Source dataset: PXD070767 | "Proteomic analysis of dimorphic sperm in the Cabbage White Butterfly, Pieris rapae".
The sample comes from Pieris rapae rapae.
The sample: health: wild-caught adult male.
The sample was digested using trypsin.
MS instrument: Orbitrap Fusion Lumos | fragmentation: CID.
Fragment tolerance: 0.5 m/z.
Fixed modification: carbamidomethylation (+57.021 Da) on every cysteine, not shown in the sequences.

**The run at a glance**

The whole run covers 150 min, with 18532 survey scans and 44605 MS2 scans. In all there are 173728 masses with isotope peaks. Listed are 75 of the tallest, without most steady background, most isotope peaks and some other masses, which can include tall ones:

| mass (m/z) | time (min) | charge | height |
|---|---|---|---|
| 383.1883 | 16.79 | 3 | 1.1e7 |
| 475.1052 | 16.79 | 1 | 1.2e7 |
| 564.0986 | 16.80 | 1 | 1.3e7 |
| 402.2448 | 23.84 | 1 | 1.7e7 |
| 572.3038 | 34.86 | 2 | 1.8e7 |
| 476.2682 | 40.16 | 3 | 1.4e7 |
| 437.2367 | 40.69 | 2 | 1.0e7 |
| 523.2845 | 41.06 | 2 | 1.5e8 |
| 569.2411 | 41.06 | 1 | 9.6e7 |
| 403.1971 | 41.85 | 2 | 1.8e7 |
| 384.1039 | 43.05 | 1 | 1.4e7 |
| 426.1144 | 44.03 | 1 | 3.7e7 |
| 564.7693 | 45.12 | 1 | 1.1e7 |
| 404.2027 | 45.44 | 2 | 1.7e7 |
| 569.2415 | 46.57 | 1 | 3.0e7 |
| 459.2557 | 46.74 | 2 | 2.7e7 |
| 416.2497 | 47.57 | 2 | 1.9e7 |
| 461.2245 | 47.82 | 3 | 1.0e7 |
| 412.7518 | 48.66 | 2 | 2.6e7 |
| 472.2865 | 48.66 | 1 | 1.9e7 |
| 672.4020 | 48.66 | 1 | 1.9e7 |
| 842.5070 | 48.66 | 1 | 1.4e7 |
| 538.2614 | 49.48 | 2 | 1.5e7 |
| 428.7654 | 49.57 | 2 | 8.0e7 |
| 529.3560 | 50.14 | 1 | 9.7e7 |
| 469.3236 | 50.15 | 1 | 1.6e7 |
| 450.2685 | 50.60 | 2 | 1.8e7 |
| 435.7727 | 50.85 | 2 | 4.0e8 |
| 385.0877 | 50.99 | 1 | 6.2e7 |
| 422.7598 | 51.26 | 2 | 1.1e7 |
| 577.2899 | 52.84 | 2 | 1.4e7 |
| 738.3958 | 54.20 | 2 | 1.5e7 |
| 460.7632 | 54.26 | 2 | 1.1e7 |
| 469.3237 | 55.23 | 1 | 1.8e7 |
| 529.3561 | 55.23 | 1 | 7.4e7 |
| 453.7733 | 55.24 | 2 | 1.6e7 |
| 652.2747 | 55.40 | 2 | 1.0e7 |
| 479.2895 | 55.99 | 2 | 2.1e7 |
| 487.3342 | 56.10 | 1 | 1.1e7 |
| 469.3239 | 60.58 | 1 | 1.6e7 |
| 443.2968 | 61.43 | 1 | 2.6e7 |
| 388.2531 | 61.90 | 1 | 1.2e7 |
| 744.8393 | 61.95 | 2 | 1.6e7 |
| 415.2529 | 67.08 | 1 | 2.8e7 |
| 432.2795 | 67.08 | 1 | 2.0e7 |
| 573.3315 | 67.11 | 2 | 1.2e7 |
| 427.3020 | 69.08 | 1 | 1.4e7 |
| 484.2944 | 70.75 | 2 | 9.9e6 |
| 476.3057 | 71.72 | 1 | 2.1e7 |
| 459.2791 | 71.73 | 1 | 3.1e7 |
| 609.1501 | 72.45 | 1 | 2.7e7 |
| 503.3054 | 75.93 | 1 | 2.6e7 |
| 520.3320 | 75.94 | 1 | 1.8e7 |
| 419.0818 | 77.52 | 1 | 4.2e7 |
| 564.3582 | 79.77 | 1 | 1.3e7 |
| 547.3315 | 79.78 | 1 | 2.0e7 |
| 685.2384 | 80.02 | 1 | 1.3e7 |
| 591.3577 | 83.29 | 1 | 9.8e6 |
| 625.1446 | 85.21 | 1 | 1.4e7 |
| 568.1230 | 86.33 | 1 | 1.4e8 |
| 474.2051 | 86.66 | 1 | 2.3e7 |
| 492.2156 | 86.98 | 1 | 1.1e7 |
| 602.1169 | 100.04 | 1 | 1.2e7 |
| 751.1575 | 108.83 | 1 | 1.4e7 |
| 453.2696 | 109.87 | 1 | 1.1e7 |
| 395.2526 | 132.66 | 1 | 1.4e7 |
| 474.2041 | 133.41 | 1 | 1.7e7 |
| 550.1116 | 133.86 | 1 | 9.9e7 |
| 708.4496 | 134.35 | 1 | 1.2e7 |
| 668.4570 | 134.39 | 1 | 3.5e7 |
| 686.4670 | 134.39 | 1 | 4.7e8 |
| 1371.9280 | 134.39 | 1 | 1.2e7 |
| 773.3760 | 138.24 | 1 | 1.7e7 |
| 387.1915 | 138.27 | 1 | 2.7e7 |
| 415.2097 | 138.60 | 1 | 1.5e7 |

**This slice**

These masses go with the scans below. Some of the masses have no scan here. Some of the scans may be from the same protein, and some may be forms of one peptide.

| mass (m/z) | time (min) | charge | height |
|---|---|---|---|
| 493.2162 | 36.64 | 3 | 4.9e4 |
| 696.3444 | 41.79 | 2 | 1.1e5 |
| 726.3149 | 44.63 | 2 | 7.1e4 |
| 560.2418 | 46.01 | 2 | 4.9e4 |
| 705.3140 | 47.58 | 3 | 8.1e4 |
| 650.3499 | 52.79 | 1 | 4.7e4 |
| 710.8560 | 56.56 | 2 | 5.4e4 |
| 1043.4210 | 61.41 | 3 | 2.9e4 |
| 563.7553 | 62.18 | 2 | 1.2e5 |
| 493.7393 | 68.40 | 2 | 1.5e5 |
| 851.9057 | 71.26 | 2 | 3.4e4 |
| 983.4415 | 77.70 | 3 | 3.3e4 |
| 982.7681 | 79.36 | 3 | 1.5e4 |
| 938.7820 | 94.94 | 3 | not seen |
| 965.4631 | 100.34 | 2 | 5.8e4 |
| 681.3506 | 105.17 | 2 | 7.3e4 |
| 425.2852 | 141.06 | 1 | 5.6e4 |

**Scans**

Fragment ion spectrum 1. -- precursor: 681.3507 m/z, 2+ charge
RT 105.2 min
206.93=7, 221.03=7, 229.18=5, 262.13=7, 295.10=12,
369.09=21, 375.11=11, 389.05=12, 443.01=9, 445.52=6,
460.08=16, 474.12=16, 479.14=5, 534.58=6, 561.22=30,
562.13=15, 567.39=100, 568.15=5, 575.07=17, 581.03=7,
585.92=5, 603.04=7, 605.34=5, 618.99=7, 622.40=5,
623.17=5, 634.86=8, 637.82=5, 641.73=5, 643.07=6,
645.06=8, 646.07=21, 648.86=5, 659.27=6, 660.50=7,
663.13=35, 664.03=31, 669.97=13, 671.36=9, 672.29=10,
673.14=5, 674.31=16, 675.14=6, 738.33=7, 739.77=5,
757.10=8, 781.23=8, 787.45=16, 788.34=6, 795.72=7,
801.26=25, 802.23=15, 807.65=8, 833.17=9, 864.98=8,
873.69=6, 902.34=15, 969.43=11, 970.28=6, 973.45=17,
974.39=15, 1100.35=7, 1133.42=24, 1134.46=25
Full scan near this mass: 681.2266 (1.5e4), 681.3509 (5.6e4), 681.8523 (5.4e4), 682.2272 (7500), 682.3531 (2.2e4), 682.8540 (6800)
Best match: DICADILSVLDK
Reliability: firm, 99%
From: 14-3-3 protein epsilon (PIBRA_LOCUS5043, A0A9P0XB09, Pieris brassicae)
Interpreted peaks: y2 = 262.13, y3 = 375.11, b3 = 389.05, b4 = 460.08, y4 = 474.12, y5 = 561.22, y5 13C = 562.13, y10++ = 567.39, b5 = 575.07, precursor-H2O++ = 672.29, y6 = 674.31, y6 13C = 675.14, y7 = 787.45, y7 13C = 788.34, b7 = 801.26, b7 13C = 802.23, y8 = 902.34, b9-H2O = 969.43, b9-H2O 13C = 970.28, y9 = 973.45, b10 = 1100.35, y10 = 1133.42

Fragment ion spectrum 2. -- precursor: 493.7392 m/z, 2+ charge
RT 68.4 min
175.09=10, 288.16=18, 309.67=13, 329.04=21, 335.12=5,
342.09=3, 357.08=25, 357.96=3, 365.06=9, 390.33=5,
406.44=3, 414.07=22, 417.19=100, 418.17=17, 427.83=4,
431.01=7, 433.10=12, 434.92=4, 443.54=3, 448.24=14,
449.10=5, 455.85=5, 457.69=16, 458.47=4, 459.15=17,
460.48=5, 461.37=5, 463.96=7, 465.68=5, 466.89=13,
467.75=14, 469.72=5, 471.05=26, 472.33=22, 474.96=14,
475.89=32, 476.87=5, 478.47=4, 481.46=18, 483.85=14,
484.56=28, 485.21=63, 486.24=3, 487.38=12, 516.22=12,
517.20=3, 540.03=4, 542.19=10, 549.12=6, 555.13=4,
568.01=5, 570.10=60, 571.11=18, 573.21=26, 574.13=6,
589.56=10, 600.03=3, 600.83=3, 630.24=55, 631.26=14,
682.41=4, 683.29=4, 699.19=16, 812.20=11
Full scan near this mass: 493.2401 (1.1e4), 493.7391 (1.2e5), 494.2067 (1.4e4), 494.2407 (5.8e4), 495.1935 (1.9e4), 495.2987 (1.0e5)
Best match: LM(+15.99)HGDELR
Reliability: fair, 80%
Alternative assignments: something else, speculative, 20%
From: DNA helicase (PIBRA_LOCUS3937, A0A9P0T5G1, Pieris brassicae), if the peptide is right
Interpreted peaks: y1 = 175.09, y2 = 288.16, y3 = 417.19, y3 13C = 418.17, precursor-H2O++ = 484.56, b5 = 570.10, b5 13C = 571.11, b6 = 699.19, b7 = 812.20

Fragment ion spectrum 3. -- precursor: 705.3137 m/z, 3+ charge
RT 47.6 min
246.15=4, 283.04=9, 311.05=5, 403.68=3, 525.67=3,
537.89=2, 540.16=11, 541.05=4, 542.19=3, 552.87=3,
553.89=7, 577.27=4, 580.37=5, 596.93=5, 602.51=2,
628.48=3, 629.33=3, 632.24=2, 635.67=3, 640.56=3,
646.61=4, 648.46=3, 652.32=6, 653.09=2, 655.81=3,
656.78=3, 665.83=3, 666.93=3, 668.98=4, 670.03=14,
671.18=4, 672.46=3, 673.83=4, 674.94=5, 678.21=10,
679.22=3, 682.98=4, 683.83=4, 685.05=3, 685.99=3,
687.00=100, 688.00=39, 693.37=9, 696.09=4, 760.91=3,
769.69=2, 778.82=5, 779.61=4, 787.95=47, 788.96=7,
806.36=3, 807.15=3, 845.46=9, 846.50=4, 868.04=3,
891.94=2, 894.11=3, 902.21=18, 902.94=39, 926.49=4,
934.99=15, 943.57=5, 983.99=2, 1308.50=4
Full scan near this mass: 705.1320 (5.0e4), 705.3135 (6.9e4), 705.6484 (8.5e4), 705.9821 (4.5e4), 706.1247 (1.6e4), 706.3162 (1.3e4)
Best match: FYNDPEEDKGLQTSEDAR
Reliability: firm, 99%
From: Calreticulin (G8XR25, Pieris rapae)
Interpreted peaks: y2 = 246.15, a2 = 283.04, b2 = 311.05, b4 = 540.16, b4 13C = 541.05, y10++ = 552.87, y5 = 577.27, y12++ = 674.94, y6 = 678.21, y6 13C = 679.22, y14++ = 787.95, y7 = 806.36, y15++ = 845.46, y16++ = 902.21, b16++ = 934.99, y17++ = 983.99, b11 = 1308.50

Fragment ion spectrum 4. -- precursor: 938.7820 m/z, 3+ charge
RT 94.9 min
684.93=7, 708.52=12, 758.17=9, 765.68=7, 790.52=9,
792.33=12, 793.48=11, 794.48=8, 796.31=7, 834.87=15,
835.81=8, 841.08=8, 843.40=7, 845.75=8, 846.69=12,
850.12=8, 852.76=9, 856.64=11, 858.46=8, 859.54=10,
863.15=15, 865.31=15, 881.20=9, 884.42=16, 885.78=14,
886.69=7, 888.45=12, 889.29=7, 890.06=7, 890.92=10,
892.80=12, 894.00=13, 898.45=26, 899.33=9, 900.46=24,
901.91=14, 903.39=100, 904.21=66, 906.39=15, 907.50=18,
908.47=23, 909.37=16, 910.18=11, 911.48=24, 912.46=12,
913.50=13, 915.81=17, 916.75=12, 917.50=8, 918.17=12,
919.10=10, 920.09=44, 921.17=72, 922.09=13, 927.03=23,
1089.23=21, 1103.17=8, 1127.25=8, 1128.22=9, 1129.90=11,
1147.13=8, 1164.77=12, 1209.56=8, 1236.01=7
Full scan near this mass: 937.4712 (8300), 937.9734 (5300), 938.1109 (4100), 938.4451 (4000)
Best match: unassigned

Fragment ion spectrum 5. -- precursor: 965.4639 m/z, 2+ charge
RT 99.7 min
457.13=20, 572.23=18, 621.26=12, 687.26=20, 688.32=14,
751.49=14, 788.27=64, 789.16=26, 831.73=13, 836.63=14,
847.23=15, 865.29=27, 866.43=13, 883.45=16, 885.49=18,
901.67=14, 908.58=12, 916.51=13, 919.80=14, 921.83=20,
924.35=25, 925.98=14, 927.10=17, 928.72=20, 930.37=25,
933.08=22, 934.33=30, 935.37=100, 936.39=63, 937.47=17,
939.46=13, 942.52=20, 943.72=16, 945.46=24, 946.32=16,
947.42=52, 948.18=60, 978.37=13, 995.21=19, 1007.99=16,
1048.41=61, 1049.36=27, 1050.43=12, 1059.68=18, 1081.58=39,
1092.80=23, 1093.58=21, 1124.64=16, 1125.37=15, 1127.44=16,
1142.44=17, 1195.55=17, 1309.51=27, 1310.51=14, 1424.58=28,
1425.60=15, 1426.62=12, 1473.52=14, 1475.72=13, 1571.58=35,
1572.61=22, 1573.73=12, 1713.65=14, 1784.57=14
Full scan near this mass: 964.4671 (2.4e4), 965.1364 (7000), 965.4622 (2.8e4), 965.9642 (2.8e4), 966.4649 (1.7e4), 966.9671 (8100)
Best match: SGTIFDNFLFTDDPAAAK
Reliability: firm, 99%
From: Calreticulin (G8XR25, Pieris rapae)
Interpreted peaks: y5 = 457.13, y6 = 572.23, b6 = 621.26, y7 = 687.26, y8 = 788.27, y8 13C = 789.16, b8-NH3 = 865.29, b8-NH3 13C = 866.43, y17++ = 921.83, y9 = 935.37, y9 13C = 936.39, b9-NH3 = 978.37, y10 = 1048.41, y10 13C = 1049.36, b10-NH3 = 1125.37, b10 = 1142.44, y11 = 1195.55, y12 = 1309.51, y12 13C = 1310.51, y13 = 1424.58, y13 13C = 1425.60, b13 = 1473.52, y14 = 1571.58, y14 13C = 1572.61

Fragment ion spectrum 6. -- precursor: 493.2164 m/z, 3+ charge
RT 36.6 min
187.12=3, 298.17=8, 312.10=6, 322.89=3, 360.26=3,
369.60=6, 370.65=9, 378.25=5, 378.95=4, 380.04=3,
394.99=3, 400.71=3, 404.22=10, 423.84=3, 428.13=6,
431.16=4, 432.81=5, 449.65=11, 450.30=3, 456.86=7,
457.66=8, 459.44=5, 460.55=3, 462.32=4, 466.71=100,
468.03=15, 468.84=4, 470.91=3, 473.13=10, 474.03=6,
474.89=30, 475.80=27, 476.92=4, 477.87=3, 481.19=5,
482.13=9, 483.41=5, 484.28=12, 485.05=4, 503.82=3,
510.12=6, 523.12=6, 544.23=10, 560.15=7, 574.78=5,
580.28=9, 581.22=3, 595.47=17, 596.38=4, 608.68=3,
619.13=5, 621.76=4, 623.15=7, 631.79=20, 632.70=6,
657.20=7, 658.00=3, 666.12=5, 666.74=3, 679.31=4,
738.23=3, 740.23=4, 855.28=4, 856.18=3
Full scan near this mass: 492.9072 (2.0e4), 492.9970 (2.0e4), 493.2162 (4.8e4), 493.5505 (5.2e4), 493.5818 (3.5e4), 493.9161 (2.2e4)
Best match: HEQDIDCGGGYVK
Reliability: firm, 99%
From: a variant or close relative of Calreticulin (G8XR25, Pieris rapae)
Interpreted peaks: y7++ = 370.65, b3 = 394.99, b7++ = 449.65, a4 = 482.13, b4 = 510.12, y5 = 523.12, y6 = 580.28, y6 13C = 581.22, b5 = 623.15, b6 = 738.23, y7 = 740.23, y8 = 855.28, y8 13C = 856.18

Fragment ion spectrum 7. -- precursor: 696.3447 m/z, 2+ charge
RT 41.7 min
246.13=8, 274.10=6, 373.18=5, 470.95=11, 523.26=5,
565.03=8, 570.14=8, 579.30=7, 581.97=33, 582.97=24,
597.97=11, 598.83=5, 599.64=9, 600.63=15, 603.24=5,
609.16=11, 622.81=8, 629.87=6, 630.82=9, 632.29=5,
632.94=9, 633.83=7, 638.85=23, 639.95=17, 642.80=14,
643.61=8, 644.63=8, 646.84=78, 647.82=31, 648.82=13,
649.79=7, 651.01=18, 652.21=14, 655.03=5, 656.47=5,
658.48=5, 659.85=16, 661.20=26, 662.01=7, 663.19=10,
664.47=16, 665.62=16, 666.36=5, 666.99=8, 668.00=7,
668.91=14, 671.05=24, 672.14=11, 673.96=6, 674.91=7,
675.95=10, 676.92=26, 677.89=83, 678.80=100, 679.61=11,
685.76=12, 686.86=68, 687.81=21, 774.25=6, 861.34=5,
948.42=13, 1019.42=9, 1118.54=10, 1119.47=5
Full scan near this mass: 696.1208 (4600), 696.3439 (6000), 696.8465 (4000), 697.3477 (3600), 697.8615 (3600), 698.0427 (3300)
Best match: CIVASSGESSAPVK
Reliability: good, 90%
From: Uncharacterized protein (PMACD_LOCUS377, A0A821L7N0, Pieris macdunnoughi)
Interpreted peaks: y2 or a2 = 246.13, b2 = 274.10, b3 = 373.18, precursor-H2O++ = 686.86, y8 = 774.25, y9 = 861.34, y10 = 948.42, y11 = 1019.42, y12 = 1118.54, y12 13C = 1119.47

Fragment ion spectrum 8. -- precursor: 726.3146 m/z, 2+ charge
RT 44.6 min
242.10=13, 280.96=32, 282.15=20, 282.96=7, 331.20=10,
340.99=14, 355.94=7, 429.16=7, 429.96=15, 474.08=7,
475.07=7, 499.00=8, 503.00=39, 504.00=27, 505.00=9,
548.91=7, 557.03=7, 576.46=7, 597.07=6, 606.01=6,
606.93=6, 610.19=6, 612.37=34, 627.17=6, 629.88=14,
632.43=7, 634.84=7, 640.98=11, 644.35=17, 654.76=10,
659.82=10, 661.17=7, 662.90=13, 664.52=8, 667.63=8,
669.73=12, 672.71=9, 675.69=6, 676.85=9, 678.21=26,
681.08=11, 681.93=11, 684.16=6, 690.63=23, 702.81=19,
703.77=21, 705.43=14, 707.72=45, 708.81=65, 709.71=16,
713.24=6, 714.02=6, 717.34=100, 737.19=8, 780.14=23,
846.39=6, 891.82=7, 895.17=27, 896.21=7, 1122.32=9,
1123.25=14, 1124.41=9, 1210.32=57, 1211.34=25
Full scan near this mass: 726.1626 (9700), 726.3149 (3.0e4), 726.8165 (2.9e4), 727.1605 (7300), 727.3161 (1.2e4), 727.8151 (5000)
Best match: IQSDLDCECGVR
Reliability: firm, 99%
From: Uncharacterized protein (PMACD_LOCUS377, A0A821L7N0, Pieris macdunnoughi)
Interpreted peaks: b2 = 242.10, y3 = 331.20, y4-NH3 = 474.08, b5 = 557.03, y11++ = 669.73, precursor-H2O++ = 717.34, y6 = 780.14, y7 = 895.17, y7 13C = 896.21, y9 = 1123.25, y9 13C = 1124.41, y10 = 1210.32, y10 13C = 1211.34

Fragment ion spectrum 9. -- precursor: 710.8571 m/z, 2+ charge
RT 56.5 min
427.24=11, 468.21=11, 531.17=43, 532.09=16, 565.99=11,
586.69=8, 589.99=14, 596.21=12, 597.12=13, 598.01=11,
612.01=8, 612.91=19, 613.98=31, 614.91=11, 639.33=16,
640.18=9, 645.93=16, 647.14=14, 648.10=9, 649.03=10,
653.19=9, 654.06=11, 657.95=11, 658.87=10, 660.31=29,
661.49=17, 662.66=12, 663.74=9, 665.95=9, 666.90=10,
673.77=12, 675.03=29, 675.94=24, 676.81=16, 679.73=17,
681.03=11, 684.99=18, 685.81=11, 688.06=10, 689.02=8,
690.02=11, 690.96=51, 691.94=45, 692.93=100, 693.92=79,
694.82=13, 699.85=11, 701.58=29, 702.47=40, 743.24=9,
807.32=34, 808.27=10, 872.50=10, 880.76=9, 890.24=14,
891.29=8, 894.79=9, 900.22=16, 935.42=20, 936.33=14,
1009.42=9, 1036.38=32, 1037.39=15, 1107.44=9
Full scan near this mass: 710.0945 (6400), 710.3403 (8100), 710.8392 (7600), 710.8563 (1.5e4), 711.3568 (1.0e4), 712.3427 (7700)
Best match: ELAATQFEPTSAR
Reliability: firm, 99%
From: Aminopeptidase (PIBRA_LOCUS13778, A0A9P0TUC6, Pieris brassicae)
Interpreted peaks: b5-H2O or y8++ = 468.21, y5 = 531.17, y5 13C = 532.09, b6-H2O = 596.21, y6 = 660.31, b7-H2O = 743.24, y7 = 807.32, y7 13C = 808.27, y8 = 935.42, y8 13C = 936.33, y9 = 1036.38, y9 13C = 1037.39, y10 = 1107.44

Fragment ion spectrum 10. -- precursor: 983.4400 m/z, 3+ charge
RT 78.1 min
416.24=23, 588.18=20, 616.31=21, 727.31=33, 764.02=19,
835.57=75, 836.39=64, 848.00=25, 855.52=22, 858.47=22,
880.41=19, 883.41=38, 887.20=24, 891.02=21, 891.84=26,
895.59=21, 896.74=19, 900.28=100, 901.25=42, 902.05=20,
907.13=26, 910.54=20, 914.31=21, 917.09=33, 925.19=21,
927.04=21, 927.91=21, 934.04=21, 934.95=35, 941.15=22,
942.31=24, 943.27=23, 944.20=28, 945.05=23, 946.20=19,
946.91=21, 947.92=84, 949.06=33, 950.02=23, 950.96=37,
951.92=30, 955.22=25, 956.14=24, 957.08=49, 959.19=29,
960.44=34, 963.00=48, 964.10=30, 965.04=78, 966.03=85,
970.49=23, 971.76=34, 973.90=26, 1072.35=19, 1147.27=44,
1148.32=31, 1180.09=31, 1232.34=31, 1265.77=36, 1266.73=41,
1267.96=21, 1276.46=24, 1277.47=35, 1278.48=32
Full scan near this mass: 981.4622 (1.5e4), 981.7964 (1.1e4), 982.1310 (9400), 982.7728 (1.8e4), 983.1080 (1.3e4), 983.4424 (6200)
Best match: TCVNIECNGVEPLEVCDDDPN(+0.98)VGIAR picked at isotope +2
Reliability: tentative, 45%
Alternative assignments: TCVNIECN(+0.98)GVEPLEVCDDDPNVGIAR picked at isotope +2, speculative, 25%; something else, speculative, 30%
From: Uncharacterized protein (PMACD_LOCUS377, A0A821L7N0, Pieris macdunnoughi), if the peptide is right
Interpreted peaks, assuming the first: y4 = 416.24, b5 = 588.18, y7 = 727.31, y15++ = 835.57, y16++ = 900.28, y9 = 957.08, y10 = 1072.35, b10 = 1147.27, b10 13C = 1148.32, y21++ = 1180.09, y11 = 1232.34, b22++ = 1265.77, b11 = 1276.46

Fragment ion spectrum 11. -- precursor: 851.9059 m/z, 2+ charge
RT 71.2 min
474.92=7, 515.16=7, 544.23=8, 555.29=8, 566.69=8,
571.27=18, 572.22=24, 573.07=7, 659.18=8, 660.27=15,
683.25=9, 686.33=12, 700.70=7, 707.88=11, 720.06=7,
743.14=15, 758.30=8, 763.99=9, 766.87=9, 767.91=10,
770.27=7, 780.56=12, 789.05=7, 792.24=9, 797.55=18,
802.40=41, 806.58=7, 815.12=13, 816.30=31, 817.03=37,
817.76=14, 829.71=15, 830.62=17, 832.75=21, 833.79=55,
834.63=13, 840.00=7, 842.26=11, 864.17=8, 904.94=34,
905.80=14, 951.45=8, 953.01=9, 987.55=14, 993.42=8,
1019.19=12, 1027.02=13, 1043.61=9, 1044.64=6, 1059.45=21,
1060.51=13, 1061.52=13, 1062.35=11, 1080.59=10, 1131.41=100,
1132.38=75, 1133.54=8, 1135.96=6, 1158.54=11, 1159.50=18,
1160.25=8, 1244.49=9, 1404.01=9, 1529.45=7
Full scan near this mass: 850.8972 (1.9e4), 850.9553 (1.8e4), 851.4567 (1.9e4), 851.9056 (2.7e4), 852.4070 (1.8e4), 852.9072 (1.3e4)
Best match: GLQCLPCGMDPVTVR
Reliability: firm, 99%
From: Uncharacterized protein (PMACD_LOCUS2901, A0A821NU92, Pieris macdunnoughi)
Interpreted peaks: a5 = 544.23, b5-NH3 = 555.29, y5 = 571.27, b5 = 572.22, b5 13C = 573.07, y6 = 686.33, y13++ = 766.87, y7 = 817.03, y10 = 1131.41, y11 = 1244.49

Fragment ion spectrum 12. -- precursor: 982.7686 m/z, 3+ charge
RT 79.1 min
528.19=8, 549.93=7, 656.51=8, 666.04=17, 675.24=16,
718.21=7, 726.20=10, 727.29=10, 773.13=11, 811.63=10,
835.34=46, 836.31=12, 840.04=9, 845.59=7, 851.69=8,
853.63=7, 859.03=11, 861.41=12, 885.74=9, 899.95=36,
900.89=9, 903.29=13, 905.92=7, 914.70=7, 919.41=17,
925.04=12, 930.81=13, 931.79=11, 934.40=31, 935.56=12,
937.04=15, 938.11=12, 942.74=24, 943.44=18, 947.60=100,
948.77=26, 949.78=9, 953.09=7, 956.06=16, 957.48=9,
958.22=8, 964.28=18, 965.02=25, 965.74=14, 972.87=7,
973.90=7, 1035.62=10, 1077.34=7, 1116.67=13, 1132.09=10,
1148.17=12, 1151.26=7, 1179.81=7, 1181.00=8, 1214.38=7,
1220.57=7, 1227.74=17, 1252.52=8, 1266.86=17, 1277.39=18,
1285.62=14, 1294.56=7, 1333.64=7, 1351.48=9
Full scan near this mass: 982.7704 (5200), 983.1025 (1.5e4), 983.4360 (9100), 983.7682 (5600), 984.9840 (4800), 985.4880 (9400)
Best match: TCVNIECN(+0.98)GVEPLEVCDDDPNVGIAR
Reliability: tentative, 45%
Alternative assignments: TCVN(+0.98)IECNGVEPLEVCDDDPNVGIAR, speculative, 15%; something else, tentative, 40%
From: Uncharacterized protein (PMACD_LOCUS377, A0A821L7N0, Pieris macdunnoughi), if the peptide is right
Interpreted peaks, assuming the first: y12++ = 666.04, y15++ = 835.34, y16++ = 899.95, y19++ = 1035.62, b11 = 1277.39, b23++ = 1294.56, b24++ = 1351.48

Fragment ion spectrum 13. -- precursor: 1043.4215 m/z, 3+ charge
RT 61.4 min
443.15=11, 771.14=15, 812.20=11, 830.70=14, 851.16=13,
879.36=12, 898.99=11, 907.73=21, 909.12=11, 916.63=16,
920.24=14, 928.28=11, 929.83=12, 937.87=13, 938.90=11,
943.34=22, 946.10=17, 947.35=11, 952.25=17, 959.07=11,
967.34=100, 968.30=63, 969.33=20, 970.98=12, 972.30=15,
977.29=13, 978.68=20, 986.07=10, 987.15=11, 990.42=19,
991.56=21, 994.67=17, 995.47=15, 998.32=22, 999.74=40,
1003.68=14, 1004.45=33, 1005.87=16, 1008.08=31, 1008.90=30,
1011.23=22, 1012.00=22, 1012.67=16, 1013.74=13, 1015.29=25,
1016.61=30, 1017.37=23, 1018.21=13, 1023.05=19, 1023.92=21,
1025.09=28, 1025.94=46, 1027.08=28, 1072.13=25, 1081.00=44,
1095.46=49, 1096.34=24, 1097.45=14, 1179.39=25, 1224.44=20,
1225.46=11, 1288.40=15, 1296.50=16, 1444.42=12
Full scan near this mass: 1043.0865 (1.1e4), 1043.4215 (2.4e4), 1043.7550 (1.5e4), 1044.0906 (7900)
Best match: SEKPEDEDDEDLDDEAAEGAPVEEHDEL picked at isotope +1
Reliability: good, 90%
From: Calreticulin (G8XR25, Pieris rapae)
Interpreted peaks: y6 = 771.14, y17++ = 920.24, b17++ = 952.25, y8 = 967.34, y8 13C = 968.30, y18++ = 977.29, b27+++ = 999.74, b20-H2O++ = 1072.13, b20++ = 1081.00, y10 = 1095.46, y10 13C = 1096.34, y11 = 1224.44, y11 13C = 1225.46

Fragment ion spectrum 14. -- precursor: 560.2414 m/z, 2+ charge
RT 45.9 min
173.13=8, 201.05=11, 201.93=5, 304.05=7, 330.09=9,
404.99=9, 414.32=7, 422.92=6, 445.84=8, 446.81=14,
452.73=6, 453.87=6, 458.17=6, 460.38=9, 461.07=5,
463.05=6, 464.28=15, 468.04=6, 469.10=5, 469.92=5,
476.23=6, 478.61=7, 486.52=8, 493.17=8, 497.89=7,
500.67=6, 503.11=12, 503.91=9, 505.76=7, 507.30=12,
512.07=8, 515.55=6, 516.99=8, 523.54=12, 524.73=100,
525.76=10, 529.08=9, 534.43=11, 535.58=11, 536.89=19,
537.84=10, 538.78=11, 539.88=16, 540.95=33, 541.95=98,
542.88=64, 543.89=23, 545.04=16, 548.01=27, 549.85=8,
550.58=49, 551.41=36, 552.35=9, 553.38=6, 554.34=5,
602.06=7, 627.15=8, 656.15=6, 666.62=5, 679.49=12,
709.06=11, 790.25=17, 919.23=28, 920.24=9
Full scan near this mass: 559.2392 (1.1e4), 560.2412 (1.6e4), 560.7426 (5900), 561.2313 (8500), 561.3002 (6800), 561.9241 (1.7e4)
Best match: SLEYYCER
Reliability: firm, 99%
From: DUF3456 domain-containing protein (PIBRA_LOCUS6216, A0A9P0TC68, Pieris brassicae)
Interpreted peaks: a2 = 173.13, b2 = 201.05, y2 = 304.05, b3 = 330.09, y6++ = 460.38, y3 = 464.28, b4 = 493.17, y4 = 627.15, b5 = 656.15, y5 = 790.25, y6 = 919.23, y6 13C = 920.24

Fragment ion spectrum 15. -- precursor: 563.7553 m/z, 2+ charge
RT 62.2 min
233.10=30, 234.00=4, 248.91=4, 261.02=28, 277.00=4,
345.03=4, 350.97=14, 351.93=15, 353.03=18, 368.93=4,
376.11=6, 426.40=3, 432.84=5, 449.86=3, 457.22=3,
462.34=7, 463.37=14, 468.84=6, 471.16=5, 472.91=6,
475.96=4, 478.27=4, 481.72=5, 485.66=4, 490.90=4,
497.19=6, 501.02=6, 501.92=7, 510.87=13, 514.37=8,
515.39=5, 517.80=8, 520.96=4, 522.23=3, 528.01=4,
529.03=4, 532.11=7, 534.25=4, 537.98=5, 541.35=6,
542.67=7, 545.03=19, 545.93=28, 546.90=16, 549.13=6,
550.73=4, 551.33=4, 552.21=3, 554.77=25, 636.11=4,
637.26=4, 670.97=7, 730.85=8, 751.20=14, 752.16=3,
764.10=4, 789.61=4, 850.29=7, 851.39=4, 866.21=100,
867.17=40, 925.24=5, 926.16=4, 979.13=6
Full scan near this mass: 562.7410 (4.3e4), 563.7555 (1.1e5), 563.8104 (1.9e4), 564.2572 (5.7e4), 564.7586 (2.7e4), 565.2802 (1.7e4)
Best match: FLDDSWESK
Reliability: firm, 99%
From: Calreticulin (G8XR25, Pieris rapae)
Interpreted peaks: a2 = 233.10, b2 = 261.02, y3-H2O = 345.03, y4-NH3 = 532.11, y4 = 549.13, precursor-H2O++ = 554.77, y5 = 636.11, y6 = 751.20, y6 13C = 752.16, b6 = 764.10, y7 = 866.21, y7 13C = 867.17

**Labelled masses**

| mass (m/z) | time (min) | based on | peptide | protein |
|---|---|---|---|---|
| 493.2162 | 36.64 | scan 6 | HEQDIDCGGGYVK | a variant or close relative of Calreticulin (G8XR25) |
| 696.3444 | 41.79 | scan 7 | CIVASSGESSAPVK | Uncharacterized protein (A0A821L7N0) |
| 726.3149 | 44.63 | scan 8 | IQSDLDCECGVR | Uncharacterized protein (A0A821L7N0) |
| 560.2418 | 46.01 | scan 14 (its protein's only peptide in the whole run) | SLEYYCER | DUF3456 domain-containing protein (A0A9P0TC68) (rests on one peptide) |
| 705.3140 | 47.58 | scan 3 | FYNDPEEDKGLQTSEDAR | Calreticulin (G8XR25) |
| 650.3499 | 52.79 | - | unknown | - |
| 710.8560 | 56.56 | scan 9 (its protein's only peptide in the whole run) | ELAATQFEPTSAR | Aminopeptidase (A0A9P0TUC6) (rests on one peptide) |
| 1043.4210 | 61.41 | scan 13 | SEKPEDEDDEDLDDEAAEGAPVEEHDEL picked at isotope +1 | Calreticulin (G8XR25) |
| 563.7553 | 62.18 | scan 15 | FLDDSWESK | Calreticulin (G8XR25) |
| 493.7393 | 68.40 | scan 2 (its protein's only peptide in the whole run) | LM(+15.99)HGDELR (uncertain) | DNA helicase (A0A9P0T5G1), if the peptide is right (rests on one peptide) |
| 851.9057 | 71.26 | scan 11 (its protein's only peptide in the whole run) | GLQCLPCGMDPVTVR | Uncharacterized protein (A0A821NU92) (rests on one peptide) |
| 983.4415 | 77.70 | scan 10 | TCVNIECNGVEPLEVCDDDPN(+0.98)VGIAR picked at isotope +2 (only a guess) | Uncharacterized protein (A0A821L7N0), if the peptide is right |
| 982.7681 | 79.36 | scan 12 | TCVNIECN(+0.98)GVEPLEVCDDDPNVGIAR (only a guess) | Uncharacterized protein (A0A821L7N0), if the peptide is right |
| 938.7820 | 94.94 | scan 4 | unknown | - |
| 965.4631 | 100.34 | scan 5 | SGTIFDNFLFTDDPAAAK | Calreticulin (G8XR25) |
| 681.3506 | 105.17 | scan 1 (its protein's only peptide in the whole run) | DICADILSVLDK | 14-3-3 protein epsilon (A0A9P0XB09) (rests on one peptide) |
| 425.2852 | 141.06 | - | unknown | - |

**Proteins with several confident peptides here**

- Scans 3, 5, 6, 13 and 15: 5 peptides of Calreticulin (G8XR25, Pieris rapae) or of its close relatives.
- Scans 7 and 8: 2 peptides of Uncharacterized protein (PMACD_LOCUS377, A0A821L7N0, Pieris macdunnoughi). These scans cover residues 441-452 and 879-892 of its 1106 residues. Scans 10 and 12 may belong here too.